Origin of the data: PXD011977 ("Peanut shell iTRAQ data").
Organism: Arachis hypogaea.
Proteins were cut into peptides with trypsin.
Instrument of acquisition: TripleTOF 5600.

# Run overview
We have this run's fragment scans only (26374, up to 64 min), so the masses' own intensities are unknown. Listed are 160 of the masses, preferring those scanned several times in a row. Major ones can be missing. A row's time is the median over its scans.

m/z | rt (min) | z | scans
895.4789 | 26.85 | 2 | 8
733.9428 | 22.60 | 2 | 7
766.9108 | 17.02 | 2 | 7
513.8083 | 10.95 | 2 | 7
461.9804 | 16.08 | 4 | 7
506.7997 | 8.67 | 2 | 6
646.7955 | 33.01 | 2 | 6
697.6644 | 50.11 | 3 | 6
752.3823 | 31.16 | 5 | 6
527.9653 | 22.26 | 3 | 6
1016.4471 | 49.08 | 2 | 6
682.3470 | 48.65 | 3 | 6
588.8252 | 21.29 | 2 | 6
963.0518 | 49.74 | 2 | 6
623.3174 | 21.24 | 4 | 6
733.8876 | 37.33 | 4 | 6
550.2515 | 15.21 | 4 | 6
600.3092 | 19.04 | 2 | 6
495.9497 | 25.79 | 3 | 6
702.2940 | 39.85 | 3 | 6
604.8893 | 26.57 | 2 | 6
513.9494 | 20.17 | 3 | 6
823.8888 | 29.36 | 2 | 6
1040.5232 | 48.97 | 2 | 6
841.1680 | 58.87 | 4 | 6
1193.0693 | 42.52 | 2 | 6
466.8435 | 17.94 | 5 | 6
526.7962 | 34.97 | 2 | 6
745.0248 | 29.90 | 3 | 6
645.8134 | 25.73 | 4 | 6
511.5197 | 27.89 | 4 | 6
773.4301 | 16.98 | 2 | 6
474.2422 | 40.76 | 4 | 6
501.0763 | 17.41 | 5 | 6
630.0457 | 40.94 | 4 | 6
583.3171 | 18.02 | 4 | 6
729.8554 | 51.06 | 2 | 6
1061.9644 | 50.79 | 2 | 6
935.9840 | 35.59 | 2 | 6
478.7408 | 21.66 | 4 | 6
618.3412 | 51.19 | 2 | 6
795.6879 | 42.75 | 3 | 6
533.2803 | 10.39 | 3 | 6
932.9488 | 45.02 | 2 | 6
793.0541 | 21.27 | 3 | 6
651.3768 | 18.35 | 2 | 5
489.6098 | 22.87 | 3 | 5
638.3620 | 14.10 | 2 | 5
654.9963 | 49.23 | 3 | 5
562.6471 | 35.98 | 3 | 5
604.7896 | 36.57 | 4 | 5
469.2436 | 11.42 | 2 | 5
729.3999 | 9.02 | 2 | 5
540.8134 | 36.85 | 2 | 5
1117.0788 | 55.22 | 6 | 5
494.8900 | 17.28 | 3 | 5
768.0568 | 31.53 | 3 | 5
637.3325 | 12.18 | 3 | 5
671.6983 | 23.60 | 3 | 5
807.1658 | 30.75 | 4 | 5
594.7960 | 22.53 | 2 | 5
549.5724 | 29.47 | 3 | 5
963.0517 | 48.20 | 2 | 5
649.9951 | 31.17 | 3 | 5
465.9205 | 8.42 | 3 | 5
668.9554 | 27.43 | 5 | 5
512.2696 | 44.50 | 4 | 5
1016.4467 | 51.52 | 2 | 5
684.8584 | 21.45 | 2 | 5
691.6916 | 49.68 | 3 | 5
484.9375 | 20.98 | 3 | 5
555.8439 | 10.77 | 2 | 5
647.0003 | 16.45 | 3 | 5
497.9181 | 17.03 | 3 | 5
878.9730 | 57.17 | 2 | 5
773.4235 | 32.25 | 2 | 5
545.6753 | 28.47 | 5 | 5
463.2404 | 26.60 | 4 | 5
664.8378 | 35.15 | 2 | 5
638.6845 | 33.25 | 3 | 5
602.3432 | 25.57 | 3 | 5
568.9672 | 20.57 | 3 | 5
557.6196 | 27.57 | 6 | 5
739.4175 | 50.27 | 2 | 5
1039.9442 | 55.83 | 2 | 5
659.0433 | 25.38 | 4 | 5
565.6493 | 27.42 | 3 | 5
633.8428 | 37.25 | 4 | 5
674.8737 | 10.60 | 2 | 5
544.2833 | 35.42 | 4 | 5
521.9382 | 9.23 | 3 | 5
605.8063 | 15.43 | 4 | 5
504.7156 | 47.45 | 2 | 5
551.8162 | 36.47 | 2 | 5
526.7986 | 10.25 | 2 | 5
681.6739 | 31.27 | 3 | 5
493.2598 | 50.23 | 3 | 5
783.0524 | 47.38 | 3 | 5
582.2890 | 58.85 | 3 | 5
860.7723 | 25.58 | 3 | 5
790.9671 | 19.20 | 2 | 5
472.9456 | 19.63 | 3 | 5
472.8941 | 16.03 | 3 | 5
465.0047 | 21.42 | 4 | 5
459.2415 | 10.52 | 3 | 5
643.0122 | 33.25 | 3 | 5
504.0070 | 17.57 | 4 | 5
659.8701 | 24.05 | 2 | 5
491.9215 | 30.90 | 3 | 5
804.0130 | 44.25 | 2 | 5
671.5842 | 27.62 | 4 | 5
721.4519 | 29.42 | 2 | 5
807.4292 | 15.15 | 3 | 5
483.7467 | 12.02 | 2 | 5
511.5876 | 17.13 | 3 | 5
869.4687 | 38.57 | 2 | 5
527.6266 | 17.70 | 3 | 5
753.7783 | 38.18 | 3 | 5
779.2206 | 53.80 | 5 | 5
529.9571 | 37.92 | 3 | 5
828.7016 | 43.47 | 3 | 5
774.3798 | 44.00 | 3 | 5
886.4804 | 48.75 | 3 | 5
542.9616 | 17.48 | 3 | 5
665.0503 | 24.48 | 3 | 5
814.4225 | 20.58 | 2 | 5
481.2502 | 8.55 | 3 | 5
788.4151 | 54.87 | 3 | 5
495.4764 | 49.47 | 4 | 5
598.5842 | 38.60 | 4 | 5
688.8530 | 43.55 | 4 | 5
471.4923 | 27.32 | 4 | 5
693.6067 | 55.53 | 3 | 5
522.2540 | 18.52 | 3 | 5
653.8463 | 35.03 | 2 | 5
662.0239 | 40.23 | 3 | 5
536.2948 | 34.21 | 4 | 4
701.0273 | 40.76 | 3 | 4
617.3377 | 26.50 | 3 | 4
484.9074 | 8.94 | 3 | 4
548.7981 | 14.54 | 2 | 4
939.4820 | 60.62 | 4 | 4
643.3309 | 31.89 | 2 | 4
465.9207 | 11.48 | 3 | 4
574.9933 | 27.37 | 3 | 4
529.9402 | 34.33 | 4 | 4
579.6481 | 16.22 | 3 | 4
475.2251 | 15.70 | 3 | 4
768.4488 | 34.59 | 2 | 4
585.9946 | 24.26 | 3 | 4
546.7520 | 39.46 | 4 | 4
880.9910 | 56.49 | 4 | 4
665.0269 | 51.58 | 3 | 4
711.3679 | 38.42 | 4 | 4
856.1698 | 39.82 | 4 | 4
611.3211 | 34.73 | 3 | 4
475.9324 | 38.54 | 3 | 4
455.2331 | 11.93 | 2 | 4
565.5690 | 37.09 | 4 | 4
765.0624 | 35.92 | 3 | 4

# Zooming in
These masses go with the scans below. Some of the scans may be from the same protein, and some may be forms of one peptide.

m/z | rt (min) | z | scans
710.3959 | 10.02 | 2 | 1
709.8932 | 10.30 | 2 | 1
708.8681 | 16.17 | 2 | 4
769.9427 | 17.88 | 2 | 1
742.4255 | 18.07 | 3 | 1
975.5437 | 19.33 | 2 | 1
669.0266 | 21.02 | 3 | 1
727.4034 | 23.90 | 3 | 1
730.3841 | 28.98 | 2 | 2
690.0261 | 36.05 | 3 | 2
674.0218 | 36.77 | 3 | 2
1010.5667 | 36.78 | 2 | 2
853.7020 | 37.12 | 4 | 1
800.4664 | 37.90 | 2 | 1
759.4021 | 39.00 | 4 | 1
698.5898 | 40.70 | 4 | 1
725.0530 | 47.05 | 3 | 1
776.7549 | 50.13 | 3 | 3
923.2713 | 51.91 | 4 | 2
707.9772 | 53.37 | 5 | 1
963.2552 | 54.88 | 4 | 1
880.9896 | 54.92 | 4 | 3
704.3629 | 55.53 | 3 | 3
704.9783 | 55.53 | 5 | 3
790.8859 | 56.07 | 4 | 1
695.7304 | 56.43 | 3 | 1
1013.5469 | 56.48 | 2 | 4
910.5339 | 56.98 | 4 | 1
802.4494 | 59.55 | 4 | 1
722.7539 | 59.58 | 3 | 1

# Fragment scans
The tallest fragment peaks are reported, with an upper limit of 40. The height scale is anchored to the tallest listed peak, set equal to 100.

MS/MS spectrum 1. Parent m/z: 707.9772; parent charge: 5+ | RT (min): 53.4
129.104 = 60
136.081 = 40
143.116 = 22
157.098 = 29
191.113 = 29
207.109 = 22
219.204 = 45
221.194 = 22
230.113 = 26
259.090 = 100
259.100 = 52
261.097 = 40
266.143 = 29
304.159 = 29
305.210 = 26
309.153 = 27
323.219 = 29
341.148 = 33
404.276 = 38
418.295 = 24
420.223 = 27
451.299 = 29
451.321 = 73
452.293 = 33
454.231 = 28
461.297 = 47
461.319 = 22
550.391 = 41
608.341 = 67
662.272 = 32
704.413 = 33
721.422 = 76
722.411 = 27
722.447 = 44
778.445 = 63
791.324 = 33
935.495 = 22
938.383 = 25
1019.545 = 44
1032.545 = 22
Likeliest peptide: [+304.2054]-GVM[+15.9949]LGPDQPVILHMLDIPPAAESLNGVK[+304.2054] [60%]
Source protein: a variant or close relative of malate dehydrogenase (Ahy_B09g097821, A0A444XPX7), if the peptide is right
Peak assignments: b4 721.42, y1 451.32, b3 608.34, b5 778.45, b2 461.30, y2 550.39, int PDQ 341.15

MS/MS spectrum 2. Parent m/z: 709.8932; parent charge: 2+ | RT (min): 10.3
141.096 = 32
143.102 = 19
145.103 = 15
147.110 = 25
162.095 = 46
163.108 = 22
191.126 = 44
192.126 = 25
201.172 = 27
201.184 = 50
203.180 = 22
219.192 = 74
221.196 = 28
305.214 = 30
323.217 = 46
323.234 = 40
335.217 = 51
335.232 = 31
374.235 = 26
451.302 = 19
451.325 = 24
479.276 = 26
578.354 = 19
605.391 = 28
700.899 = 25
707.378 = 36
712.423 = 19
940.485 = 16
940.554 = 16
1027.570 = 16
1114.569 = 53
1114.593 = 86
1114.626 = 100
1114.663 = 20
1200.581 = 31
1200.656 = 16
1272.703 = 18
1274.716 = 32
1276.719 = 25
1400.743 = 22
Likeliest peptide: [+304.2054]-SSVENFK[+304.2054] [65%]
Source protein: Aldehyde dehydrogenase family 7 member A1 (Ahy_B03g065343, A0A445A1D6), if the peptide is right
Peak assignments: b4 707.38, cleaved tag 305.21, b2 479.28, precursor-H2O²⁺ 700.90, y1 451.33, b3 578.35, y3 712.42, y5 940.55, y6 1027.57

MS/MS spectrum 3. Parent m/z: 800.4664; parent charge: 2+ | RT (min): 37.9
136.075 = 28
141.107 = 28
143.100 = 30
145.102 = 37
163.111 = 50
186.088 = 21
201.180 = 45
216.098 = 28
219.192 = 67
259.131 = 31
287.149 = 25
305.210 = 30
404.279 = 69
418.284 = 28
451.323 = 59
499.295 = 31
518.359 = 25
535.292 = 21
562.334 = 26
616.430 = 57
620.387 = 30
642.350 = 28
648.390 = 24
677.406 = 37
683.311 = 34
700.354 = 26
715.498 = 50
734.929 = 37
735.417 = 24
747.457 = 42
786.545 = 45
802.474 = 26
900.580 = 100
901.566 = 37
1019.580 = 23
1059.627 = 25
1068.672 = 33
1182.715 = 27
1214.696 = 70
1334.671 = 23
Likeliest peptide: [+304.2054]-VLVVANPANTNAL [99%]
Source protein: malate dehydrogenase (Ahy_B09g097821, A0A444XPX7)
Peak assignments: b6 900.58, b1 404.28, b3 616.43, b4 715.50, b5 786.55, b8 1068.67, cleaved tag 305.21, b9 1182.72, y7 700.35

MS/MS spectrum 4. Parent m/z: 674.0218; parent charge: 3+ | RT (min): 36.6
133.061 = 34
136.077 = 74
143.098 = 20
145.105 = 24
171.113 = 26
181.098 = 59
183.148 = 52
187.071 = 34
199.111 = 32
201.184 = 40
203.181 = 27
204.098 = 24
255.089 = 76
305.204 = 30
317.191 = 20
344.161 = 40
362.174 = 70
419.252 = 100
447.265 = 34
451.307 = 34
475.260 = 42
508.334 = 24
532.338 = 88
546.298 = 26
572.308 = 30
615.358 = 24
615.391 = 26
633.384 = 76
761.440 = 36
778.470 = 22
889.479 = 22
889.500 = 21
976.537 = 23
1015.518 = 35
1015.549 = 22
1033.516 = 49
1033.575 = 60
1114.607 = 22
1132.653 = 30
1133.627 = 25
Likeliest peptide: [+304.2054]-NLTQQSGVPIPTYLAN [99%]
Source protein: FAM86 N-terminal domain-containing protein (Ahy_B06g081092, A0A444YK47)
Peak assignments: b1 419.25, b2 532.34, b3 633.38, imm Y 136.08, b7 1033.58, b4 761.44, y1 133.06, y2-NH3 187.07, int PIPTY 572.31, y2 204.10, b6 976.54, b7-H2O 1015.55, b8-H2O 1114.61, b5 889.50

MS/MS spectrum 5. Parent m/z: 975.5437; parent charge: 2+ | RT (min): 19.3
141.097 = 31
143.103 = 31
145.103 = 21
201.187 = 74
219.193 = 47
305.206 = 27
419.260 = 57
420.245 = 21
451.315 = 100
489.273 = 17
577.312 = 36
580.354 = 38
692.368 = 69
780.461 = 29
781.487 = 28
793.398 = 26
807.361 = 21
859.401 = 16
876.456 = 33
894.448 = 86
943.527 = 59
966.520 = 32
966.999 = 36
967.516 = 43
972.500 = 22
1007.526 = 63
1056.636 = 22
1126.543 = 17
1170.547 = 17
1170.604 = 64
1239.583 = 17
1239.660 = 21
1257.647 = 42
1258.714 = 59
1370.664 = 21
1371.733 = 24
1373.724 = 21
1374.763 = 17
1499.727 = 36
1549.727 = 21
Likeliest peptide: [+304.2054]-NSADTTIYSIEK[+304.2054] [99%]
Source protein: Heat shock 70 kDa protein, mitochondrial (Ahy_A10g050887, A0A445BAR6)
Peak assignments: y1 451.32, b6 894.45, b8 1170.60, b7 1007.53, y5 943.53, y8 1258.71, b1 419.26, b9 1257.65, y2 580.35, b11 1499.73, precursor-H2O²⁺ 966.52, b5 793.40, y6 1056.64, y9 1373.72

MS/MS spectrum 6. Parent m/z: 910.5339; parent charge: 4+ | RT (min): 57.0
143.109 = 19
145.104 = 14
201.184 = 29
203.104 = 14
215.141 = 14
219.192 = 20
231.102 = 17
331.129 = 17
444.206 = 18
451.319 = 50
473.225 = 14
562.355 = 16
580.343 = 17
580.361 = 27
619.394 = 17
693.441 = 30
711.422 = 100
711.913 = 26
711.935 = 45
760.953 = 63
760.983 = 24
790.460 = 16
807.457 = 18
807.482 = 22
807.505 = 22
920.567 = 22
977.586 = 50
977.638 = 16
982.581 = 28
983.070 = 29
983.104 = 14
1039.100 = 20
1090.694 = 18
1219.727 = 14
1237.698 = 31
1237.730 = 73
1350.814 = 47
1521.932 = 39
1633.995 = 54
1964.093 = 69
Likeliest peptide: [+304.2054]-K[+304.2054]SGLQDLAVLTGGDLITEELGLNLEK[+304.2054] [99%]
Source protein: Chaperonin CPN60-2 (Ahy_A09g042888, A0A445BH25)
Peak assignments: b8²⁺ 711.42, b6 1237.73, b14 1964.09, b9²⁺ 760.95, b10 1634.00, y6 977.59, y1 451.32, b7 1350.81, y3 693.44, b14²⁺ 982.58, y2 580.36, y4 807.48, y5 920.57, b2-NH3 807.51, b15²⁺ 1039.10, y7 1090.69, b4-NH3 977.64, y2-H2O 562.36, y4-NH3 790.46, y8 1219.73, int ITEE 473.23

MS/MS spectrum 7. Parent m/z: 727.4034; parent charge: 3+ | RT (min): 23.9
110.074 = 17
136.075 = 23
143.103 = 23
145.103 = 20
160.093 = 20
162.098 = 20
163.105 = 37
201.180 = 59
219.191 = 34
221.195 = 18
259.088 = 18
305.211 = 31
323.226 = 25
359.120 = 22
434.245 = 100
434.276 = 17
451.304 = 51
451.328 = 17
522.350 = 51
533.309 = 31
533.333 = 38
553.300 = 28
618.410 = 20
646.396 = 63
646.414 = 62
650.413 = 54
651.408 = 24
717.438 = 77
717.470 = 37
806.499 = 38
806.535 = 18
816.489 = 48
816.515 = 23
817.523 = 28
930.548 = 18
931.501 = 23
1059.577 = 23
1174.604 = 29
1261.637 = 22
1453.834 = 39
Likeliest peptide: [+304.2054]-EVIAVNQ[+0.9840]DSLGVQAK[+304.2054] [85%]; or [+304.2054]-EVIAVN[+0.9840]QDSLGVQAK[+304.2054] [10%]
Too few site-determining ions to place the modification firmly.
Source protein: Alpha-galactosidase (Ahy_B04g071539, A0A444ZKY7)
Peak assignments (first sequence): b1 434.25, b4 717.44, b3 646.41, y3 650.41, y2 522.35, y5 806.50, b2 533.33, cleaved tag 305.21, b8 1174.60, b7 1059.58, b5 816.52, b9 1261.64, int NQ[+0.9840]D 359.12, a3 618.41, b6 930.55

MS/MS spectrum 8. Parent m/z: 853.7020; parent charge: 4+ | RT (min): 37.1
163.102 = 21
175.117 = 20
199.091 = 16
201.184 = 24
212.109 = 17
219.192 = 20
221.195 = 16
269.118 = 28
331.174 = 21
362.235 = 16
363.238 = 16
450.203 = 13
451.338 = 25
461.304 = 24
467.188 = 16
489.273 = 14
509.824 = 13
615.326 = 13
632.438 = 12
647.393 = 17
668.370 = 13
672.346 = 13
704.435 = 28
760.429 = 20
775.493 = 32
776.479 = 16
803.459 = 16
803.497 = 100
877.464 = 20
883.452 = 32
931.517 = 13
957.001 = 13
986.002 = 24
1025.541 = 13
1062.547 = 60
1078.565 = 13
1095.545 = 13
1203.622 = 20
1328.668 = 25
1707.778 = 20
Likeliest peptide: [+304.2054]-GVVSGVPGNTNPGGFPIARPGTGGLMPGMPGTR via the M+2 peak [55%]; or [+304.2054]-GVVSGVPGNTN[+0.9840]PGGFPIARPGTGGLMPGMPGTR via the M+1 peak [25%]; or [+304.2054]-GVVSGVPGN[+0.9840]TNPGGFPIARPGTGGLMPGMPGTR via the M+1 peak [5%]
The extra dalton could be deamidation or an isotope peak.
Source protein: MI domain-containing protein (Ahy_A01g001384, A0A445EN38)
Peak assignments (first sequence): b6 803.50, y22²⁺ 1062.55, y18²⁺ 883.45, b5 704.44, y14 1328.67, b2 461.30, y1 175.12, b4 647.39, b1 362.24, y19²⁺ 957.00

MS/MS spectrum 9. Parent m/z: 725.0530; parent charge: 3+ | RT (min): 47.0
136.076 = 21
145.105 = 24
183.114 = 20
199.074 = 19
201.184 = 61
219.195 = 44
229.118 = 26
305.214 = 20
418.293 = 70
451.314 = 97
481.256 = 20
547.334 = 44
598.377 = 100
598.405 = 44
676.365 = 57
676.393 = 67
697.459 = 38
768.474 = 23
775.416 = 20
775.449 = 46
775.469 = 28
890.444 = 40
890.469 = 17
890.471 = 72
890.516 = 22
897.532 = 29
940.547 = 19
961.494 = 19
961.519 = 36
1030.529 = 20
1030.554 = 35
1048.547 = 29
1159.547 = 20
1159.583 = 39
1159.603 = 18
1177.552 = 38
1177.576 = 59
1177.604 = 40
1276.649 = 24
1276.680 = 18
Likeliest peptide: [+304.2054]-LEEVDASEVEAVFK[+304.2054] [99%]
Source protein: 3-hydroxyisobutyryl-CoA hydrolase (Ahy_A03g014327, A0A445DXE5)
Peak assignments: y2 598.38, y1 451.31, b5 890.47, b1 418.29, b3 676.39, b8 1177.58, b4 775.45, b2 547.33, b8-H2O 1159.58, y3 697.46, b6 961.52, y5 897.53, b7 1048.55, int EV 229.12, b9 1276.65, y4 768.47, b7-H2O 1030.53

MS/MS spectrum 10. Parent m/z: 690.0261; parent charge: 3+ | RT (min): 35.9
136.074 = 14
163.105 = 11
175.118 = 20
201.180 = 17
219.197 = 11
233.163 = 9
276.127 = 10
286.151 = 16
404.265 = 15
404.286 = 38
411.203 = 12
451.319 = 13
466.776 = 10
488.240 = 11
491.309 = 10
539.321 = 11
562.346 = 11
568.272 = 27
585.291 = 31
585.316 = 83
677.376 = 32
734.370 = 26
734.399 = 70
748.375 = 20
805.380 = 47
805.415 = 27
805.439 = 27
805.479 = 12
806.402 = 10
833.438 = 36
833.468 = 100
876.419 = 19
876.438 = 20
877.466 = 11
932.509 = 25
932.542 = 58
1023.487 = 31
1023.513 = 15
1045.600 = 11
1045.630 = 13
Likeliest peptide: [+304.2054]-VSADGVVIFAGYPGQQR [99%]
Source protein: Pectin methylesterase (Ahy_B10g100822, A0A444WXS9)
Peak assignments: b6 833.47, y5 585.32, b5 734.40, b7 932.54, y7 805.38, b1 404.29, b4 677.38, y8 876.44, y6 748.38, y1 175.12, y2-NH3 286.15, y9 1023.51, imm Y 136.07, b8 1045.63, b3 562.35, b2 491.31

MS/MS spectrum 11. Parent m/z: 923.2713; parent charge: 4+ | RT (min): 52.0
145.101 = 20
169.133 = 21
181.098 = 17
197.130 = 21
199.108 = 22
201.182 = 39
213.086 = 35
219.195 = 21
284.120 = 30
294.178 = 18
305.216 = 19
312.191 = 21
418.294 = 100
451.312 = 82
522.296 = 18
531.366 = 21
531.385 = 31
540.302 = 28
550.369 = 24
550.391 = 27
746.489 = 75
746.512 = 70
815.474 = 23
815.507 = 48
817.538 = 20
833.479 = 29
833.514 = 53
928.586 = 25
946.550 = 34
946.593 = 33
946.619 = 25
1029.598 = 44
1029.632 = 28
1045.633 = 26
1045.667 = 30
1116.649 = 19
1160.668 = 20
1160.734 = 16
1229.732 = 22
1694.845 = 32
Likeliest peptide: [+304.2054]-ILTGGSIVDSEGNFVQPTIVEISPDAPVVK[+304.2054] [90%]
Source protein: Aldehyde dehydrogenase family 7 member A1 (Ahy_B03g065343, A0A445A1D6)
Peak assignments: b1 418.29, y1 451.31, b5 746.49, y4 746.51, b6 833.51, b6-H2O 815.51, int PD 213.09, b7 946.59, b2 531.39, b8 1045.67, y7 1029.63, int PTIVE 540.30, y2 550.39, b7-H2O 928.59, int PT 199.11, y9 1229.73, int PV-CO 169.13, int PV 197.13, int PTI 312.19, y5 817.54, b9 1160.67, cleaved tag 305.22, y8 1116.65, int PT-H2O 181.10

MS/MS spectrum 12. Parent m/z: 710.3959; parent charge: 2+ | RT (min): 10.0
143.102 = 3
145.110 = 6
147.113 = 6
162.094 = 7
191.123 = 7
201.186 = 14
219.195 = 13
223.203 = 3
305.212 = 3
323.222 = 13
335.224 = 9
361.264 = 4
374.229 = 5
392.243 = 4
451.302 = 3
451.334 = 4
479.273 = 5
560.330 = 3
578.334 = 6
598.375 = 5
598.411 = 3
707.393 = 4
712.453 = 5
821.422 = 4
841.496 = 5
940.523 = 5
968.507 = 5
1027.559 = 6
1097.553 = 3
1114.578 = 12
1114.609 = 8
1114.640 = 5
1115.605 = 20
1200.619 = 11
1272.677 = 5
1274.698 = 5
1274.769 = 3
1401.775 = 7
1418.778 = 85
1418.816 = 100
Likeliest peptide: [+304.2054]-SSVENFK[+304.2054] via the M+1 peak [90%]
Source protein: Aldehyde dehydrogenase family 7 member A1 (Ahy_B03g065343, A0A445A1D6)
Peak assignments: y6 1027.56, b3 578.33, y2 598.38, y5 940.52, b2 479.27, b6 968.51, b4 707.39, b5 821.42, b1 392.24, cleaved tag 305.21, b3-H2O 560.33

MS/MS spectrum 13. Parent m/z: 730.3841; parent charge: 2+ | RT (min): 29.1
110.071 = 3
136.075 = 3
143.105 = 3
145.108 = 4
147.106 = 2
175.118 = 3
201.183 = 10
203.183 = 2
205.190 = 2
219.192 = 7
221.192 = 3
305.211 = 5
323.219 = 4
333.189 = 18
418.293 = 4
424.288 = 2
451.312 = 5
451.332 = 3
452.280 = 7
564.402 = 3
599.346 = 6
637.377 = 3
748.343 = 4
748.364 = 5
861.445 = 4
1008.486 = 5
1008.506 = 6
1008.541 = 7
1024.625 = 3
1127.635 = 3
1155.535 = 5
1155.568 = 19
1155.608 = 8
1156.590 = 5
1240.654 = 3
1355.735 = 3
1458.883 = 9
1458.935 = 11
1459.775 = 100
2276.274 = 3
Likeliest peptide: [+304.2054]-FFITQADTGR [99%]
Source protein: ACT domain-containing protein ACR (DS421_19g671000, A0A6B9VCD4)
Peak assignments: precursor 1459.78, y3 333.19, b1 452.28, b2 599.35, y9 1008.51, cleaved tag 305.21, y7 748.36, y8 861.45, y1 175.12, a1 424.29

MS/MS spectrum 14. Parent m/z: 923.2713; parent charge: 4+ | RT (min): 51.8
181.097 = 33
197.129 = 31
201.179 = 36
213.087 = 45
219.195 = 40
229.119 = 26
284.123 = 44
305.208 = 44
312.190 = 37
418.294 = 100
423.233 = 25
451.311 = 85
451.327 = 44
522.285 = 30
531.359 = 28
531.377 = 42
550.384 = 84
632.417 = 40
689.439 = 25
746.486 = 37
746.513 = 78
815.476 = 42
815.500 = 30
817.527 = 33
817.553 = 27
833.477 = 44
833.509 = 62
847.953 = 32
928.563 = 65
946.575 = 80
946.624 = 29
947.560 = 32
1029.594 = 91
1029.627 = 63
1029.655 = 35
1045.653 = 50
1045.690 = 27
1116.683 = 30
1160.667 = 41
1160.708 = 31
The same precursor as scan 11 and at about the same time. Recurring here: scan 11's b7, b8, b9, y1, y2, y4, y5 and y7.
Likeliest peptide: [+304.2054]-ILTGGSIVDSEGNFVQPTIVEISPDAPVVK[+304.2054] [90%]
Source protein: Aldehyde dehydrogenase family 7 member A1 (Ahy_B03g065343, A0A445A1D6)
Peak assignments: b1 418.29, y1 451.31, y2 550.38, b7 946.58, y4 746.51, b7-H2O 928.56, y7 1029.63, b6 833.51, b8 1045.65, int PD 213.09, int PDA 284.12, b2 531.38, b9 1160.67, b3 632.42, int PTI 312.19, int PV 197.13, b6-H2O 815.50, y5 817.55, int VE 229.12, b4 689.44

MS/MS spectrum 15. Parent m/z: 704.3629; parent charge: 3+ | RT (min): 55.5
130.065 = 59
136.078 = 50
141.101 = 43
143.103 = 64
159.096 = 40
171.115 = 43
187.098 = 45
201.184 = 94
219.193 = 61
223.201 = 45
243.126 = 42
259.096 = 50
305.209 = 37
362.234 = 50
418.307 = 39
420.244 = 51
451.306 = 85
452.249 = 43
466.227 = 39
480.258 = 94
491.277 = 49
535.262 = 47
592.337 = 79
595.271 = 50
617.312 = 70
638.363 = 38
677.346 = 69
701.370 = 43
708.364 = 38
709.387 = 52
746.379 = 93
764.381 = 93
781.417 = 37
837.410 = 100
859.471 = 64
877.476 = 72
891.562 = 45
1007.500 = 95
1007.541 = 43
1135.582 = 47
Likeliest peptide: [+304.2054]-GEWSIVQGLEIDAFSR [99%]
Source protein: a variant or close relative of malate dehydrogenase (Ahy_B09g097821, A0A444XPX7)
Peak assignments: y7 837.41, y9 1007.50, y4 480.26, b4-H2O 746.38, b4 764.38, b5 877.48, b3 677.35, b5-H2O 859.47, b1 362.23, b2 491.28, y10 1135.58, y6 708.36

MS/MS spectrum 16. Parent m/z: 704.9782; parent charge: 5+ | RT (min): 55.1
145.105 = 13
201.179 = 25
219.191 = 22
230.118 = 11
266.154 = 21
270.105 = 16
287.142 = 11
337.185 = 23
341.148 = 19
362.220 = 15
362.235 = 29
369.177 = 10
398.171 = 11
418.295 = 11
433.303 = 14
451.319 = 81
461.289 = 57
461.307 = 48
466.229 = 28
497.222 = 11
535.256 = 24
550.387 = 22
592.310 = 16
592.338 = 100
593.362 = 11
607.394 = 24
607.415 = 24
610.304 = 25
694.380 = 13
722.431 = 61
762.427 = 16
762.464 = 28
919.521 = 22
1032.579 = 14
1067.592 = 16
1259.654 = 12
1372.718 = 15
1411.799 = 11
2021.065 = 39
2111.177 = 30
Likeliest peptide: [+304.2054]-GVMLGPDQPVILHMLDIPPAAESLN[+0.9840]GVK[+304.2054] [90%]
Source protein: a variant or close relative of malate dehydrogenase (Ahy_B09g097821, A0A444XPX7)
Peak assignments: b3 592.34, y1 451.32, y4 722.43, b2 461.31, b16 2021.07, b1 362.24, int PPAAE 466.23, y3 607.42, y2 550.39, int PDQ 341.15, b17²⁺ 1067.59, a2 433.30, y11²⁺ 694.38, int HMLD 497.22, b11 1411.80, int GPDQ 398.17, int PAAE 369.18

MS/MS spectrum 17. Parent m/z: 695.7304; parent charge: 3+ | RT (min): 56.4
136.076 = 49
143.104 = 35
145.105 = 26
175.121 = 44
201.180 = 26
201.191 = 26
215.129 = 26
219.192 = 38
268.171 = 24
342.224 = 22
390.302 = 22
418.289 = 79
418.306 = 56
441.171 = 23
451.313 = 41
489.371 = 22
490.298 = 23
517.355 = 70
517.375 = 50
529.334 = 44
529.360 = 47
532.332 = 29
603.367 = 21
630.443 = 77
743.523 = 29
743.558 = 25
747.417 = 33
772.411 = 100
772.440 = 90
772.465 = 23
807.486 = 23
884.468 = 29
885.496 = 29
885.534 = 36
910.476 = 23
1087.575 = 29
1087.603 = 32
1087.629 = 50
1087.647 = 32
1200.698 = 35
Likeliest peptide: [+304.2054]-LVLLNDDLIGADAVALR [99%]
Source protein: RNase H type-1 domain-containing protein (Ahy_A10g047139, A0A445B1N1)
Peak assignments: y8 772.44, b1 418.29, b3 630.44, b2 517.36, b7 1087.63, y1 175.12, y5 529.33, b8 1200.70, y9 885.50, b4 743.52, a1 390.30, a2 489.37

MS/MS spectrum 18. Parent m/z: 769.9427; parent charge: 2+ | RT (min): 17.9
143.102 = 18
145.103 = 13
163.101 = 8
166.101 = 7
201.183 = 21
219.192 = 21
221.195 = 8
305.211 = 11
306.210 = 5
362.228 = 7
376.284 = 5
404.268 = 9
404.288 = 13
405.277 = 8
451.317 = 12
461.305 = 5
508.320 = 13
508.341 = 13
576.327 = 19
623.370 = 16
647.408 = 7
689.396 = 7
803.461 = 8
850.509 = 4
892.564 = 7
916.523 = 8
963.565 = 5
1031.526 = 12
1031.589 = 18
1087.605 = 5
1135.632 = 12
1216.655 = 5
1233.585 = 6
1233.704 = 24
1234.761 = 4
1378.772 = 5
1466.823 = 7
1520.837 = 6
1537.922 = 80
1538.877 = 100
Likeliest peptide: [+304.2054]-VGDININ[+0.9840]GK[+304.2054] [99%]
Source protein: Alpha-carbonic anhydrase domain-containing protein (Ahy_A02g005624, A0A445E7P8)
Peak assignments: b3 576.33, b7 1031.59, y3 623.37, b1 404.29, y2 508.34, y8 1135.63, y1 451.32, b6 916.52, b5 803.46, a1 376.28, b2 461.31, y6 963.57, y5 850.51

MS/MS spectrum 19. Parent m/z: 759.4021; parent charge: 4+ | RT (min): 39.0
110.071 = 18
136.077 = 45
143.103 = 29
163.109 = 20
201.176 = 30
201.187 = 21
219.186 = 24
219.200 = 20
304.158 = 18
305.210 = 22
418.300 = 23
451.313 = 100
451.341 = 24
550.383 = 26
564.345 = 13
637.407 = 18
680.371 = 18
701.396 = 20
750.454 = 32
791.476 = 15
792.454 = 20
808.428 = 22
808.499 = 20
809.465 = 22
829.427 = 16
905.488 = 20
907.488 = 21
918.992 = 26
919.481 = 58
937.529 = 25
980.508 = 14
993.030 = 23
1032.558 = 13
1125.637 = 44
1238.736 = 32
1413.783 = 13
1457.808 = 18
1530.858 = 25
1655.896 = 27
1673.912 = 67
Likeliest peptide: [+304.2054]-K[+304.2054]MQEIYGASGYFLEGN[+0.9840]SVK[+304.2054] [70%]; or [+304.2054]-K[+304.2054]MQEIYGASGYFLEGNSVK[+304.2054] via the M+1 peak [20%]
The extra dalton could be deamidation or an isotope peak.
Source protein: Xaa-Pro aminopeptidase P (Ahy_B05g079414, A0A444Z9S5)
Peak assignments (first sequence): y1 451.31, b10 1673.91, imm Y 136.08, b4 1125.64, b5 1238.74, b10-H2O 1655.90, b11²⁺ 918.99, y2 550.38, y13-H2O²⁺ 808.43, cleaved tag 305.21, y5 809.47, b6²⁺ 701.40, y5-NH3 792.45, y3 637.41

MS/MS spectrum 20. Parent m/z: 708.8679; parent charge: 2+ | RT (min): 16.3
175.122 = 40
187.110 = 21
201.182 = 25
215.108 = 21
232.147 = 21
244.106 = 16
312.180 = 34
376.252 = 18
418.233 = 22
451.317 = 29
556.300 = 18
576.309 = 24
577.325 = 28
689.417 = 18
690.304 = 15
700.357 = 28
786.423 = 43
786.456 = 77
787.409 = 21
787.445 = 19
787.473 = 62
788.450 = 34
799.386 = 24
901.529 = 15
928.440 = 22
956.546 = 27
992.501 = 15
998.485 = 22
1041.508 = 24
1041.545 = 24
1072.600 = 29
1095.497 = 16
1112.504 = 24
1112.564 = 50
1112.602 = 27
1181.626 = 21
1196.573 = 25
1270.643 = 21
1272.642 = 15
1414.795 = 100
Likeliest peptide: [+304.2054]-ALENEMLHR [99%]
Source protein: Sucrose synthase (Ahy_A01g001757, A0A445EPP4)
Peak assignments: y1 175.12, y2 312.18, precursor-NH3²⁺ 700.36, y6 799.39, y8 1041.51, y7 928.44, y4 556.30, b1 376.25, b6 992.50

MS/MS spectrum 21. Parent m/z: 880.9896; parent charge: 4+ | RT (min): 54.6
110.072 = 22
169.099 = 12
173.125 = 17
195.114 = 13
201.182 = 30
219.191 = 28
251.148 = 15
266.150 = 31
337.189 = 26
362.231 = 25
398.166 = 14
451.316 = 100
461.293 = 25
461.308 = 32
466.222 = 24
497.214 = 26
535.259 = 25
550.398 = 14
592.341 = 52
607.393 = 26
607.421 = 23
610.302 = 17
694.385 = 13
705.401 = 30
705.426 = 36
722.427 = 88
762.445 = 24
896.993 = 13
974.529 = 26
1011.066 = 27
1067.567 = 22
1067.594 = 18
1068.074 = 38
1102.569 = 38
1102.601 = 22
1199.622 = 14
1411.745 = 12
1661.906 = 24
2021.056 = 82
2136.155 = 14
Same neutral mass as scan 16, at another charge and at about the same time. Recurring here: that scan's b1, b2, b3, b16, b17²⁺, y1, y4 and y11²⁺.
Likeliest peptide: [+304.2054]-GVMLGPDQPVILHMLDIPPAAESLN[+0.9840]GVK[+304.2054] [70%]
Source protein: a variant or close relative of malate dehydrogenase (Ahy_B09g097821, A0A444XPX7), if the peptide is right
Peak assignments: y1 451.32, y4 722.43, b16 2021.06, b3 592.34, b4 705.43, b2 461.31, int PPA 266.15, y4-NH3 705.40, b16²⁺ 1011.07, b7 974.53, int PPAA 337.19, int HMLD 497.21, b1 362.23, b5 762.45, b13 1661.91, imm H 110.07, b8 1102.60, b17²⁺ 1067.59, int LH 251.15, b9 1199.62, int GPDQ 398.17, y11²⁺ 694.39, b14²⁺ 896.99

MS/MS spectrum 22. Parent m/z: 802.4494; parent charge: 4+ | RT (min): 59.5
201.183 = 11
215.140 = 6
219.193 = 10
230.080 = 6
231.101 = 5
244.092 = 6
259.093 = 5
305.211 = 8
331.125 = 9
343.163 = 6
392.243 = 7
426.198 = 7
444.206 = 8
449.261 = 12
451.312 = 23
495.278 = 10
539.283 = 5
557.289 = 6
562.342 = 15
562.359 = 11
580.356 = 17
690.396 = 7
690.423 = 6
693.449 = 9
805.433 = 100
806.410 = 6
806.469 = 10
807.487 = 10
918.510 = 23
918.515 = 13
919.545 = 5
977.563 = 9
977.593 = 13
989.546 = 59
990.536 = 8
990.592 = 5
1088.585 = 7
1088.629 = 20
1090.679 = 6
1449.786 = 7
Relative to scan 6, this peptide measures about 432.34 Da lighter. Recurring here: scan 6's y1, y2, y3, y4, y6 and y7.
Likeliest peptide: [+304.2054]-SGLQDLAVLTGGDLITEELGLNLEK[+304.2054] [99%]
Source protein: Chaperonin CPN60-2 (Ahy_A09g042888, A0A445BH25)
Peak assignments: b5 805.43, b7 989.55, y1 451.31, b8 1088.63, y2 580.36, b3 562.34, b6 918.52, y6 977.59, b2 449.26, y4 807.49, int TGGD 331.13, y3 693.45, cleaved tag 305.21, b4 690.40, y10 1449.79, b1 392.24, int QD 244.09, y7 1090.68, int LT 215.14, int EE 259.09

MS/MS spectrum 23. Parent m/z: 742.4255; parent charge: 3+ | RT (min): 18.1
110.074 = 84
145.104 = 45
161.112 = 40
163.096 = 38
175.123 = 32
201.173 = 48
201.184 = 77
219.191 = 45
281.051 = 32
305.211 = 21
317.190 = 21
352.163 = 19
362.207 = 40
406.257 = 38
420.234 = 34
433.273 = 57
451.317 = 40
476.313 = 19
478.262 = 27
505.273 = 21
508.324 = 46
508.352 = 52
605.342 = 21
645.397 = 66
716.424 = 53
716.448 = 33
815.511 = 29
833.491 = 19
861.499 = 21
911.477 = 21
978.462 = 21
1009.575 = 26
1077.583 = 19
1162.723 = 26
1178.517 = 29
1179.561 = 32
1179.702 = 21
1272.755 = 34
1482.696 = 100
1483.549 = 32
Likeliest peptide: [+304.2054]-QATINIGTIGHVAHGK[+304.2054] [90%]
Source protein: protein-synthesizing GTPase (Ahy_A05g025646, A0A445D960)
Peak assignments: imm H 110.07, y3 645.40, b1 433.27, y4 716.42, y1 451.32, y5 815.51, y7 1009.58, y14²⁺ 861.50, cleaved tag 305.21, a2 476.31

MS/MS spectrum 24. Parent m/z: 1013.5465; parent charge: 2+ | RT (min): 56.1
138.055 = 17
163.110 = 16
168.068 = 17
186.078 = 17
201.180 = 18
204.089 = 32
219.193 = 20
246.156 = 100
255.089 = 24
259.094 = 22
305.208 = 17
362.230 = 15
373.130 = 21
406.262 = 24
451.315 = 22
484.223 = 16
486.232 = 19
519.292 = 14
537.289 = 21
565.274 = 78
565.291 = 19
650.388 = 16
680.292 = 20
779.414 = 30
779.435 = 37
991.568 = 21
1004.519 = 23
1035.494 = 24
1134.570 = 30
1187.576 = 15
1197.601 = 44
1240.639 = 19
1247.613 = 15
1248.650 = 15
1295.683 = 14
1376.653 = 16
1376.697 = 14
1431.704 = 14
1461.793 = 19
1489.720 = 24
Likeliest peptide: [+304.2054]-TMLEIVNQLDGFDAR [99%]
Source protein: AAA+ ATPase domain-containing protein (Ahy_B06g081658, A0A444YLN0)
Peak assignments: y2 246.16, y5 565.27, b4 779.44, y10 1134.57, b1 406.26, y9 1035.49, precursor-H2O²⁺ 1004.52, b6 991.57, y6 680.29, b10 1461.79, b3 650.39, y11 1247.61, y12 1376.70, b2-H2O 519.29

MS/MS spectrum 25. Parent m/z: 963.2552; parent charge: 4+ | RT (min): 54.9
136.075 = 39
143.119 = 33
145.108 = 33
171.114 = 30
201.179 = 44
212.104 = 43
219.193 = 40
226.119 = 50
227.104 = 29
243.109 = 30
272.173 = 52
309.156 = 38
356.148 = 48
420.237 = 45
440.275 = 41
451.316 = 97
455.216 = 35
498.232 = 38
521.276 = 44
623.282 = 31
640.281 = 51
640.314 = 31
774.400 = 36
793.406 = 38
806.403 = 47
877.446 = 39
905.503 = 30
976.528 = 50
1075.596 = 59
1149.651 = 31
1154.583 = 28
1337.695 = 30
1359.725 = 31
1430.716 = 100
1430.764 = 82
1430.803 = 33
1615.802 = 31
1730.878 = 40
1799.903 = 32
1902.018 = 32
Likeliest peptide: [+304.2054]-TDSRPSIANLAGENSFIDNLPEEVVANSYGLPR [90%]
Source protein: Cupin type-1 domain-containing protein (Ahy_B06g081740, A0A444YLX0)
Peak assignments: y13 1430.72, y10 1075.60, y2 272.17, y9 976.53, y7 806.40, b14 1730.88, imm Y 136.08, y8 877.45, int PEEV 455.22, b11 1430.80, b15-H2O 1799.90

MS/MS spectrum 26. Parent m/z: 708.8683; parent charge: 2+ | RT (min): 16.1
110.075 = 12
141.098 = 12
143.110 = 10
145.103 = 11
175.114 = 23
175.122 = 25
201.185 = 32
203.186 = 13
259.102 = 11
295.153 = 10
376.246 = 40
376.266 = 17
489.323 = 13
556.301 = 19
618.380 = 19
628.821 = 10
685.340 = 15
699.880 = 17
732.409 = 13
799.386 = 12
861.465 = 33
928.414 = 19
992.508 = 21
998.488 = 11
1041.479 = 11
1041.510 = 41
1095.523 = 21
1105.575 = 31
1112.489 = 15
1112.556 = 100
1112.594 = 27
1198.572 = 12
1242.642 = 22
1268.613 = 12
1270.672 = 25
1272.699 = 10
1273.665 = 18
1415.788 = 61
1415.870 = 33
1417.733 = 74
Same precursor as scan 20 and at about the same time. The peaks in common include scan 20's b1, b6, y4, y6 and y8.
Likeliest peptide: [+304.2054]-ALENEMLHR [99%]
Source protein: Sucrose synthase (Ahy_A01g001757, A0A445EPP4)
Peak assignments: y8 1041.51, b1 376.25, b5 861.47, b7 1105.58, b8 1242.64, b6 992.51, b3 618.38, y7 928.41, y4 556.30, precursor-H2O²⁺ 699.88, y5 685.34, b4 732.41, y6 799.39, y2-NH3 295.15

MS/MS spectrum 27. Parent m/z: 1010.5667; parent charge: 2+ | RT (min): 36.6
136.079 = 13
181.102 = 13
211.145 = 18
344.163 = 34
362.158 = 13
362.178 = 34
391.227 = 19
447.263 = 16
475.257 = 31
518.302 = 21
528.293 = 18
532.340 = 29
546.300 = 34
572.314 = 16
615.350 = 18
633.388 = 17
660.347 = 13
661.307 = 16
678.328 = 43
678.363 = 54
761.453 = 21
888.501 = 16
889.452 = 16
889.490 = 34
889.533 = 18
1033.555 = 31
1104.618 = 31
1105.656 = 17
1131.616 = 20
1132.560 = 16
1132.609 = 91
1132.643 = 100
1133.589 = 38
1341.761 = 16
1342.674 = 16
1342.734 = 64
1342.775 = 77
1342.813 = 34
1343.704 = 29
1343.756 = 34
Same neutral mass as scan 4, in a different charge state and at about the same time. Shared peaks include scan 4's b2, b3, b4, b5 and b7.
Likeliest peptide: [+304.2054]-NLTQQSGVPIPTYLAN [90%]
Source protein: FAM86 N-terminal domain-containing protein (Ahy_B06g081092, A0A444YK47)
Peak assignments: b8 1132.64, b10 1342.78, b5 889.49, int IPTY 475.26, b7 1033.56, b2 532.34, b4 761.45, y11 1131.62, b3 633.39, int PIPTY 572.31, y6-NH3 661.31, y6-H2O 660.35, imm Y 136.08

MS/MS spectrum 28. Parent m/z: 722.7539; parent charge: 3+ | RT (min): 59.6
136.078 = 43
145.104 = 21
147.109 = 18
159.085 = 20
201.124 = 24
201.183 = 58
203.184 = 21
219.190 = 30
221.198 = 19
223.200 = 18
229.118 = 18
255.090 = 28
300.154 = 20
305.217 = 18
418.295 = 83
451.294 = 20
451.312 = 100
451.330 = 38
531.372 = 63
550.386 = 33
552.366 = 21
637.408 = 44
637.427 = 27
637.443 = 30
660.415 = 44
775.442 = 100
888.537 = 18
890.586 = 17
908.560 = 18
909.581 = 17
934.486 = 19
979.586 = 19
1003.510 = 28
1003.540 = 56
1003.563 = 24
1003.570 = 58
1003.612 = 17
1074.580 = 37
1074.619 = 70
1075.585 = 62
Likeliest peptide: [+304.2054]-LLEDLDALAGTISVK[+304.2054] [99%]
Source protein: HotDog ACOT-type domain-containing protein (Ahy_B04g073565, A0A444ZQQ0)
Peak assignments: y1 451.31, b4 775.44, b1 418.30, b2 531.37, b3 660.42, b7 1074.58, y2 550.39, y3 637.43, b6 1003.56, int LDA 300.15, y7 979.59, b5 888.54, y6 908.56

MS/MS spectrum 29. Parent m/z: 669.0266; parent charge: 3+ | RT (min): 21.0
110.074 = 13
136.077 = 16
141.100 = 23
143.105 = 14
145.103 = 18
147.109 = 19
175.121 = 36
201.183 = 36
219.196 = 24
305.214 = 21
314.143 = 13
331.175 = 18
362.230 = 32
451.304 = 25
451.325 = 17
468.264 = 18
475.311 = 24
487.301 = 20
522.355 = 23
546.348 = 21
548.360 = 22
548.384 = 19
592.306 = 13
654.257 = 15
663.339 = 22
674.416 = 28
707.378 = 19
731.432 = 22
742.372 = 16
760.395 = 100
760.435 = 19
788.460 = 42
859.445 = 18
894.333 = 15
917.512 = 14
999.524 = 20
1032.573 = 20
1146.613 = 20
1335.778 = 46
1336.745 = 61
Likeliest peptide: [+304.2054]-GLAQGGPGGFVPASSGVSR [99%]
Source protein: Protein transport protein SEC23 (Ahy_B04g069089, A0A444ZBL4)
Peak assignments: y8 760.40, b6 788.46, y1 175.12, b1 362.23, b4 674.42, b2 475.31, b5 731.43, y7 663.34, b3 546.35, b10 1146.61, y8-H2O 742.37, y6 592.31, int AQGG 314.14

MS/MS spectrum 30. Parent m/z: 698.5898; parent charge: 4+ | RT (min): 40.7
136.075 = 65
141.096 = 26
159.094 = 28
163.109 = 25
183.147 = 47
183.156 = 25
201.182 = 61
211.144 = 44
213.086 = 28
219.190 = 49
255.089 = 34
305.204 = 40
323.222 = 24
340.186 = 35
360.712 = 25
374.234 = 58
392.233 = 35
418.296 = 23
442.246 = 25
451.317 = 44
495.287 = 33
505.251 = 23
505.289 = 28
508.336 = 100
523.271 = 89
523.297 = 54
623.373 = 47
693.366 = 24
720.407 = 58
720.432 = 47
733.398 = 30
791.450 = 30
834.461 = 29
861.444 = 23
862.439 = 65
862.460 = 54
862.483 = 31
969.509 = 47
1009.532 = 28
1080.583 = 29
Likeliest peptide: [+304.2054]-SMPIEFAEDSTYDPIAPDGK[+304.2054] [90%]
Source protein: SGNH hydrolase-type esterase domain-containing protein (Ahy_B04g073034, A0A444ZPA9)
Peak assignments: y2 508.34, imm Y 136.08, b5 862.46, y3 623.37, y4 720.43, y1 451.32, int PIE 340.19, a2 495.29, y5 791.45, b7 1080.58, b6 1009.53, y4²⁺ 360.71

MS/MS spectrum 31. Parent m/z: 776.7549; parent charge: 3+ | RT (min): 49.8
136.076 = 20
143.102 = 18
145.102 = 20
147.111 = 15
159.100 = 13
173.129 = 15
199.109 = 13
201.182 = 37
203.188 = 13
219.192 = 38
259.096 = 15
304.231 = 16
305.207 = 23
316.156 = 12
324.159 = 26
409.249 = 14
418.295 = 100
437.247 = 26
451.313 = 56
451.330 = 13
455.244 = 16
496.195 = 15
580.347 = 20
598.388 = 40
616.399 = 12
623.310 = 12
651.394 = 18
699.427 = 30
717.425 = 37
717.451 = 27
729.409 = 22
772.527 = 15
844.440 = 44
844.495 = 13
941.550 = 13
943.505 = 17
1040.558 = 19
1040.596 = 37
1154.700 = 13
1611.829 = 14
Likeliest peptide: [+304.2054]-LPTTPPEIMTVDMFK[+304.2054] [99%]
Source protein: 3-dehydroquinate synthase, chloroplastic (Ahy_Scaffold1g107126, A0A444WUN5)
Peak assignments: b1 418.30, y1 451.31, y4 844.44, y2 598.39, b7 1040.60, b4-H2O 699.43, b4 717.45, y5 943.51, y11 1611.83, int PT 199.11, b3 616.40

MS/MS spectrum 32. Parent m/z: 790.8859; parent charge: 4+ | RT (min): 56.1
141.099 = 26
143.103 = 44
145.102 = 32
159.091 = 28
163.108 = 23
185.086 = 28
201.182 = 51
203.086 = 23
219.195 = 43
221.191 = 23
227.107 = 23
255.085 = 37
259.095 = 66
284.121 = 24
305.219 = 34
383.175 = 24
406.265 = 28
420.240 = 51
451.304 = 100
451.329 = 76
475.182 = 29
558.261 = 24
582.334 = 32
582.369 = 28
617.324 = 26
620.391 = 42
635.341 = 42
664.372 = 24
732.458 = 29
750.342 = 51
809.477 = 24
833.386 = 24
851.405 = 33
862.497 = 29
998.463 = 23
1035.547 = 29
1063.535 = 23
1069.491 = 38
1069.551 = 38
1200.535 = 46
Likeliest peptide: [+304.2054]-DSQN[+0.9840]TFAMLTTFNEVDMTNLMK[+304.2054] [80%]; or [+304.2054]-DSQ[+0.9840]NTFAMLTTFNEVDMTNLMK[+304.2054] [5%]
Too few site-determining ions to place the modification firmly.
Source protein: dihydrolipoyllysine-residue succinyltransferase (Ahy_A07g031272, A0A445C3D4)
Peak assignments (first sequence): b4 750.34, b1 420.24, b8 1200.54, b3 635.34, b7 1069.49, b5 851.41, int EVDM 475.18, y2 582.37, b3-H2O 617.32, y4 809.48, b5-H2O 833.39, b6 998.46

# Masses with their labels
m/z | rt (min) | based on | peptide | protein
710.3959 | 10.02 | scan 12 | [+304.2054]-SSVENFK[+304.2054] via the M+1 peak | Aldehyde dehydrogenase family 7 member A1 (A0A445A1D6)
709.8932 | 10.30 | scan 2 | [+304.2054]-SSVENFK[+304.2054] (uncertain) | Aldehyde dehydrogenase family 7 member A1 (A0A445A1D6), if the peptide is right
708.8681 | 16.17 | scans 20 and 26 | [+304.2054]-ALENEMLHR | Sucrose synthase (A0A445EPP4)
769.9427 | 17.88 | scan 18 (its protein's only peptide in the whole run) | [+304.2054]-VGDININ[+0.9840]GK[+304.2054] | Alpha-carbonic anhydrase domain-containing protein (A0A445E7P8) (rests on one peptide)
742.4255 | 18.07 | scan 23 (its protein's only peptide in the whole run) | [+304.2054]-QATINIGTIGHVAHGK[+304.2054] | protein-synthesizing GTPase (A0A445D960) (rests on one peptide)
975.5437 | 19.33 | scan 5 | [+304.2054]-NSADTTIYSIEK[+304.2054] | Heat shock 70 kDa protein, mitochondrial (A0A445BAR6)
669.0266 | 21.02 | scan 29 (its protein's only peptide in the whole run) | [+304.2054]-GLAQGGPGGFVPASSGVSR | Protein transport protein SEC23 (A0A444ZBL4) (rests on one peptide)
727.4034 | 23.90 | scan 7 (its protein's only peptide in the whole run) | [+304.2054]-EVIAVNQ[+0.9840]DSLGVQAK[+304.2054] (site uncertain) | Alpha-galactosidase (A0A444ZKY7) (rests on one peptide)
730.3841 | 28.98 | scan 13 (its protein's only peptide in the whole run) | [+304.2054]-FFITQADTGR | ACT domain-containing protein ACR (A0A6B9VCD4) (rests on one peptide)
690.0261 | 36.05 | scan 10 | [+304.2054]-VSADGVVIFAGYPGQQR | Pectin methylesterase (A0A444WXS9)
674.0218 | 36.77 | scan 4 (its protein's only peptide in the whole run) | [+304.2054]-NLTQQSGVPIPTYLAN | FAM86 N-terminal domain-containing protein (A0A444YK47) (rests on one peptide)
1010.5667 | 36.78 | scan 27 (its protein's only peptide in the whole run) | [+304.2054]-NLTQQSGVPIPTYLAN | FAM86 N-terminal domain-containing protein (A0A444YK47) (rests on one peptide)
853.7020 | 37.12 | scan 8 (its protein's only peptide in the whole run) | [+304.2054]-GVVSGVPGNTNPGGFPIARPGTGGLMPGMPGTR via the M+2 peak (uncertain) | MI domain-containing protein (A0A445EN38) (rests on one peptide)
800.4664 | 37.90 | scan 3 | [+304.2054]-VLVVANPANTNAL | malate dehydrogenase (A0A444XPX7)
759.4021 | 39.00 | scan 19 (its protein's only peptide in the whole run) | [+304.2054]-K[+304.2054]MQEIYGASGYFLEGN[+0.9840]SVK[+304.2054] (uncertain) | Xaa-Pro aminopeptidase P (A0A444Z9S5) (rests on one peptide)
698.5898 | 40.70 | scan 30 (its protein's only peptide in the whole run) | [+304.2054]-SMPIEFAEDSTYDPIAPDGK[+304.2054] | SGNH hydrolase-type esterase domain-containing protein (A0A444ZPA9) (rests on one peptide)
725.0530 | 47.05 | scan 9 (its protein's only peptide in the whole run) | [+304.2054]-LEEVDASEVEAVFK[+304.2054] | 3-hydroxyisobutyryl-CoA hydrolase (A0A445DXE5) (rests on one peptide)
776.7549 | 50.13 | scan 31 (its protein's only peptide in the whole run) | [+304.2054]-LPTTPPEIMTVDMFK[+304.2054] | 3-dehydroquinate synthase, chloroplastic (A0A444WUN5) (rests on one peptide)
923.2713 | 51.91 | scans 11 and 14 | [+304.2054]-ILTGGSIVDSEGNFVQPTIVEISPDAPVVK[+304.2054] | Aldehyde dehydrogenase family 7 member A1 (A0A445A1D6)
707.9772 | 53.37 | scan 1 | [+304.2054]-GVM[+15.9949]LGPDQPVILHMLDIPPAAESLNGVK[+304.2054] (uncertain) | a variant or close relative of malate dehydrogenase (A0A444XPX7), if the peptide is right
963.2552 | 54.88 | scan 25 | [+304.2054]-TDSRPSIANLAGENSFIDNLPEEVVANSYGLPR | Cupin type-1 domain-containing protein (A0A444YLX0)
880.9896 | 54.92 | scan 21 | [+304.2054]-GVMLGPDQPVILHMLDIPPAAESLN[+0.9840]GVK[+304.2054] (uncertain) | a variant or close relative of malate dehydrogenase (A0A444XPX7), if the peptide is right
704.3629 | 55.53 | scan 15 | [+304.2054]-GEWSIVQGLEIDAFSR | a variant or close relative of malate dehydrogenase (A0A444XPX7)
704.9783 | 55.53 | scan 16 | [+304.2054]-GVMLGPDQPVILHMLDIPPAAESLN[+0.9840]GVK[+304.2054] | a variant or close relative of malate dehydrogenase (A0A444XPX7)
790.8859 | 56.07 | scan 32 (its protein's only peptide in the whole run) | [+304.2054]-DSQN[+0.9840]TFAMLTTFNEVDMTNLMK[+304.2054] (site uncertain) | dihydrolipoyllysine-residue succinyltransferase (A0A445C3D4) (rests on one peptide)
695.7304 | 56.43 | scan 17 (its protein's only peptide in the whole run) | [+304.2054]-LVLLNDDLIGADAVALR | RNase H type-1 domain-containing protein (A0A445B1N1) (rests on one peptide)
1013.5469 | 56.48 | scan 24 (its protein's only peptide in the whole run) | [+304.2054]-TMLEIVNQLDGFDAR | AAA+ ATPase domain-containing protein (A0A444YLN0) (rests on one peptide)
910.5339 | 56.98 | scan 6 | [+304.2054]-K[+304.2054]SGLQDLAVLTGGDLITEELGLNLEK[+304.2054] | Chaperonin CPN60-2 (A0A445BH25)
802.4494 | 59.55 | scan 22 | [+304.2054]-SGLQDLAVLTGGDLITEELGLNLEK[+304.2054] | Chaperonin CPN60-2 (A0A445BH25)
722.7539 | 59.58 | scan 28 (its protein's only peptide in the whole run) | [+304.2054]-LLEDLDALAGTISVK[+304.2054] | HotDog ACOT-type domain-containing protein (A0A444ZQQ0) (rests on one peptide)

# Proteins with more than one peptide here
- Scans 3, 15 and 16: 3 peptides of malate dehydrogenase (Ahy_B09g097821, A0A444XPX7) or of its close relatives. Scans 1 and 21 may belong here too.
- Scans 6 and 22: 2 peptides of Chaperonin CPN60-2 (Ahy_A09g042888, A0A445BH25). These scans cover residues 317-342 of its 580 residues.
- Scans 11, 12 and 14: 2 peptides of Aldehyde dehydrogenase family 7 member A1 (Ahy_B03g065343, A0A445A1D6). These scans cover residues 346-352 and 373-402 of its 516 residues. Scan 2 may belong here too.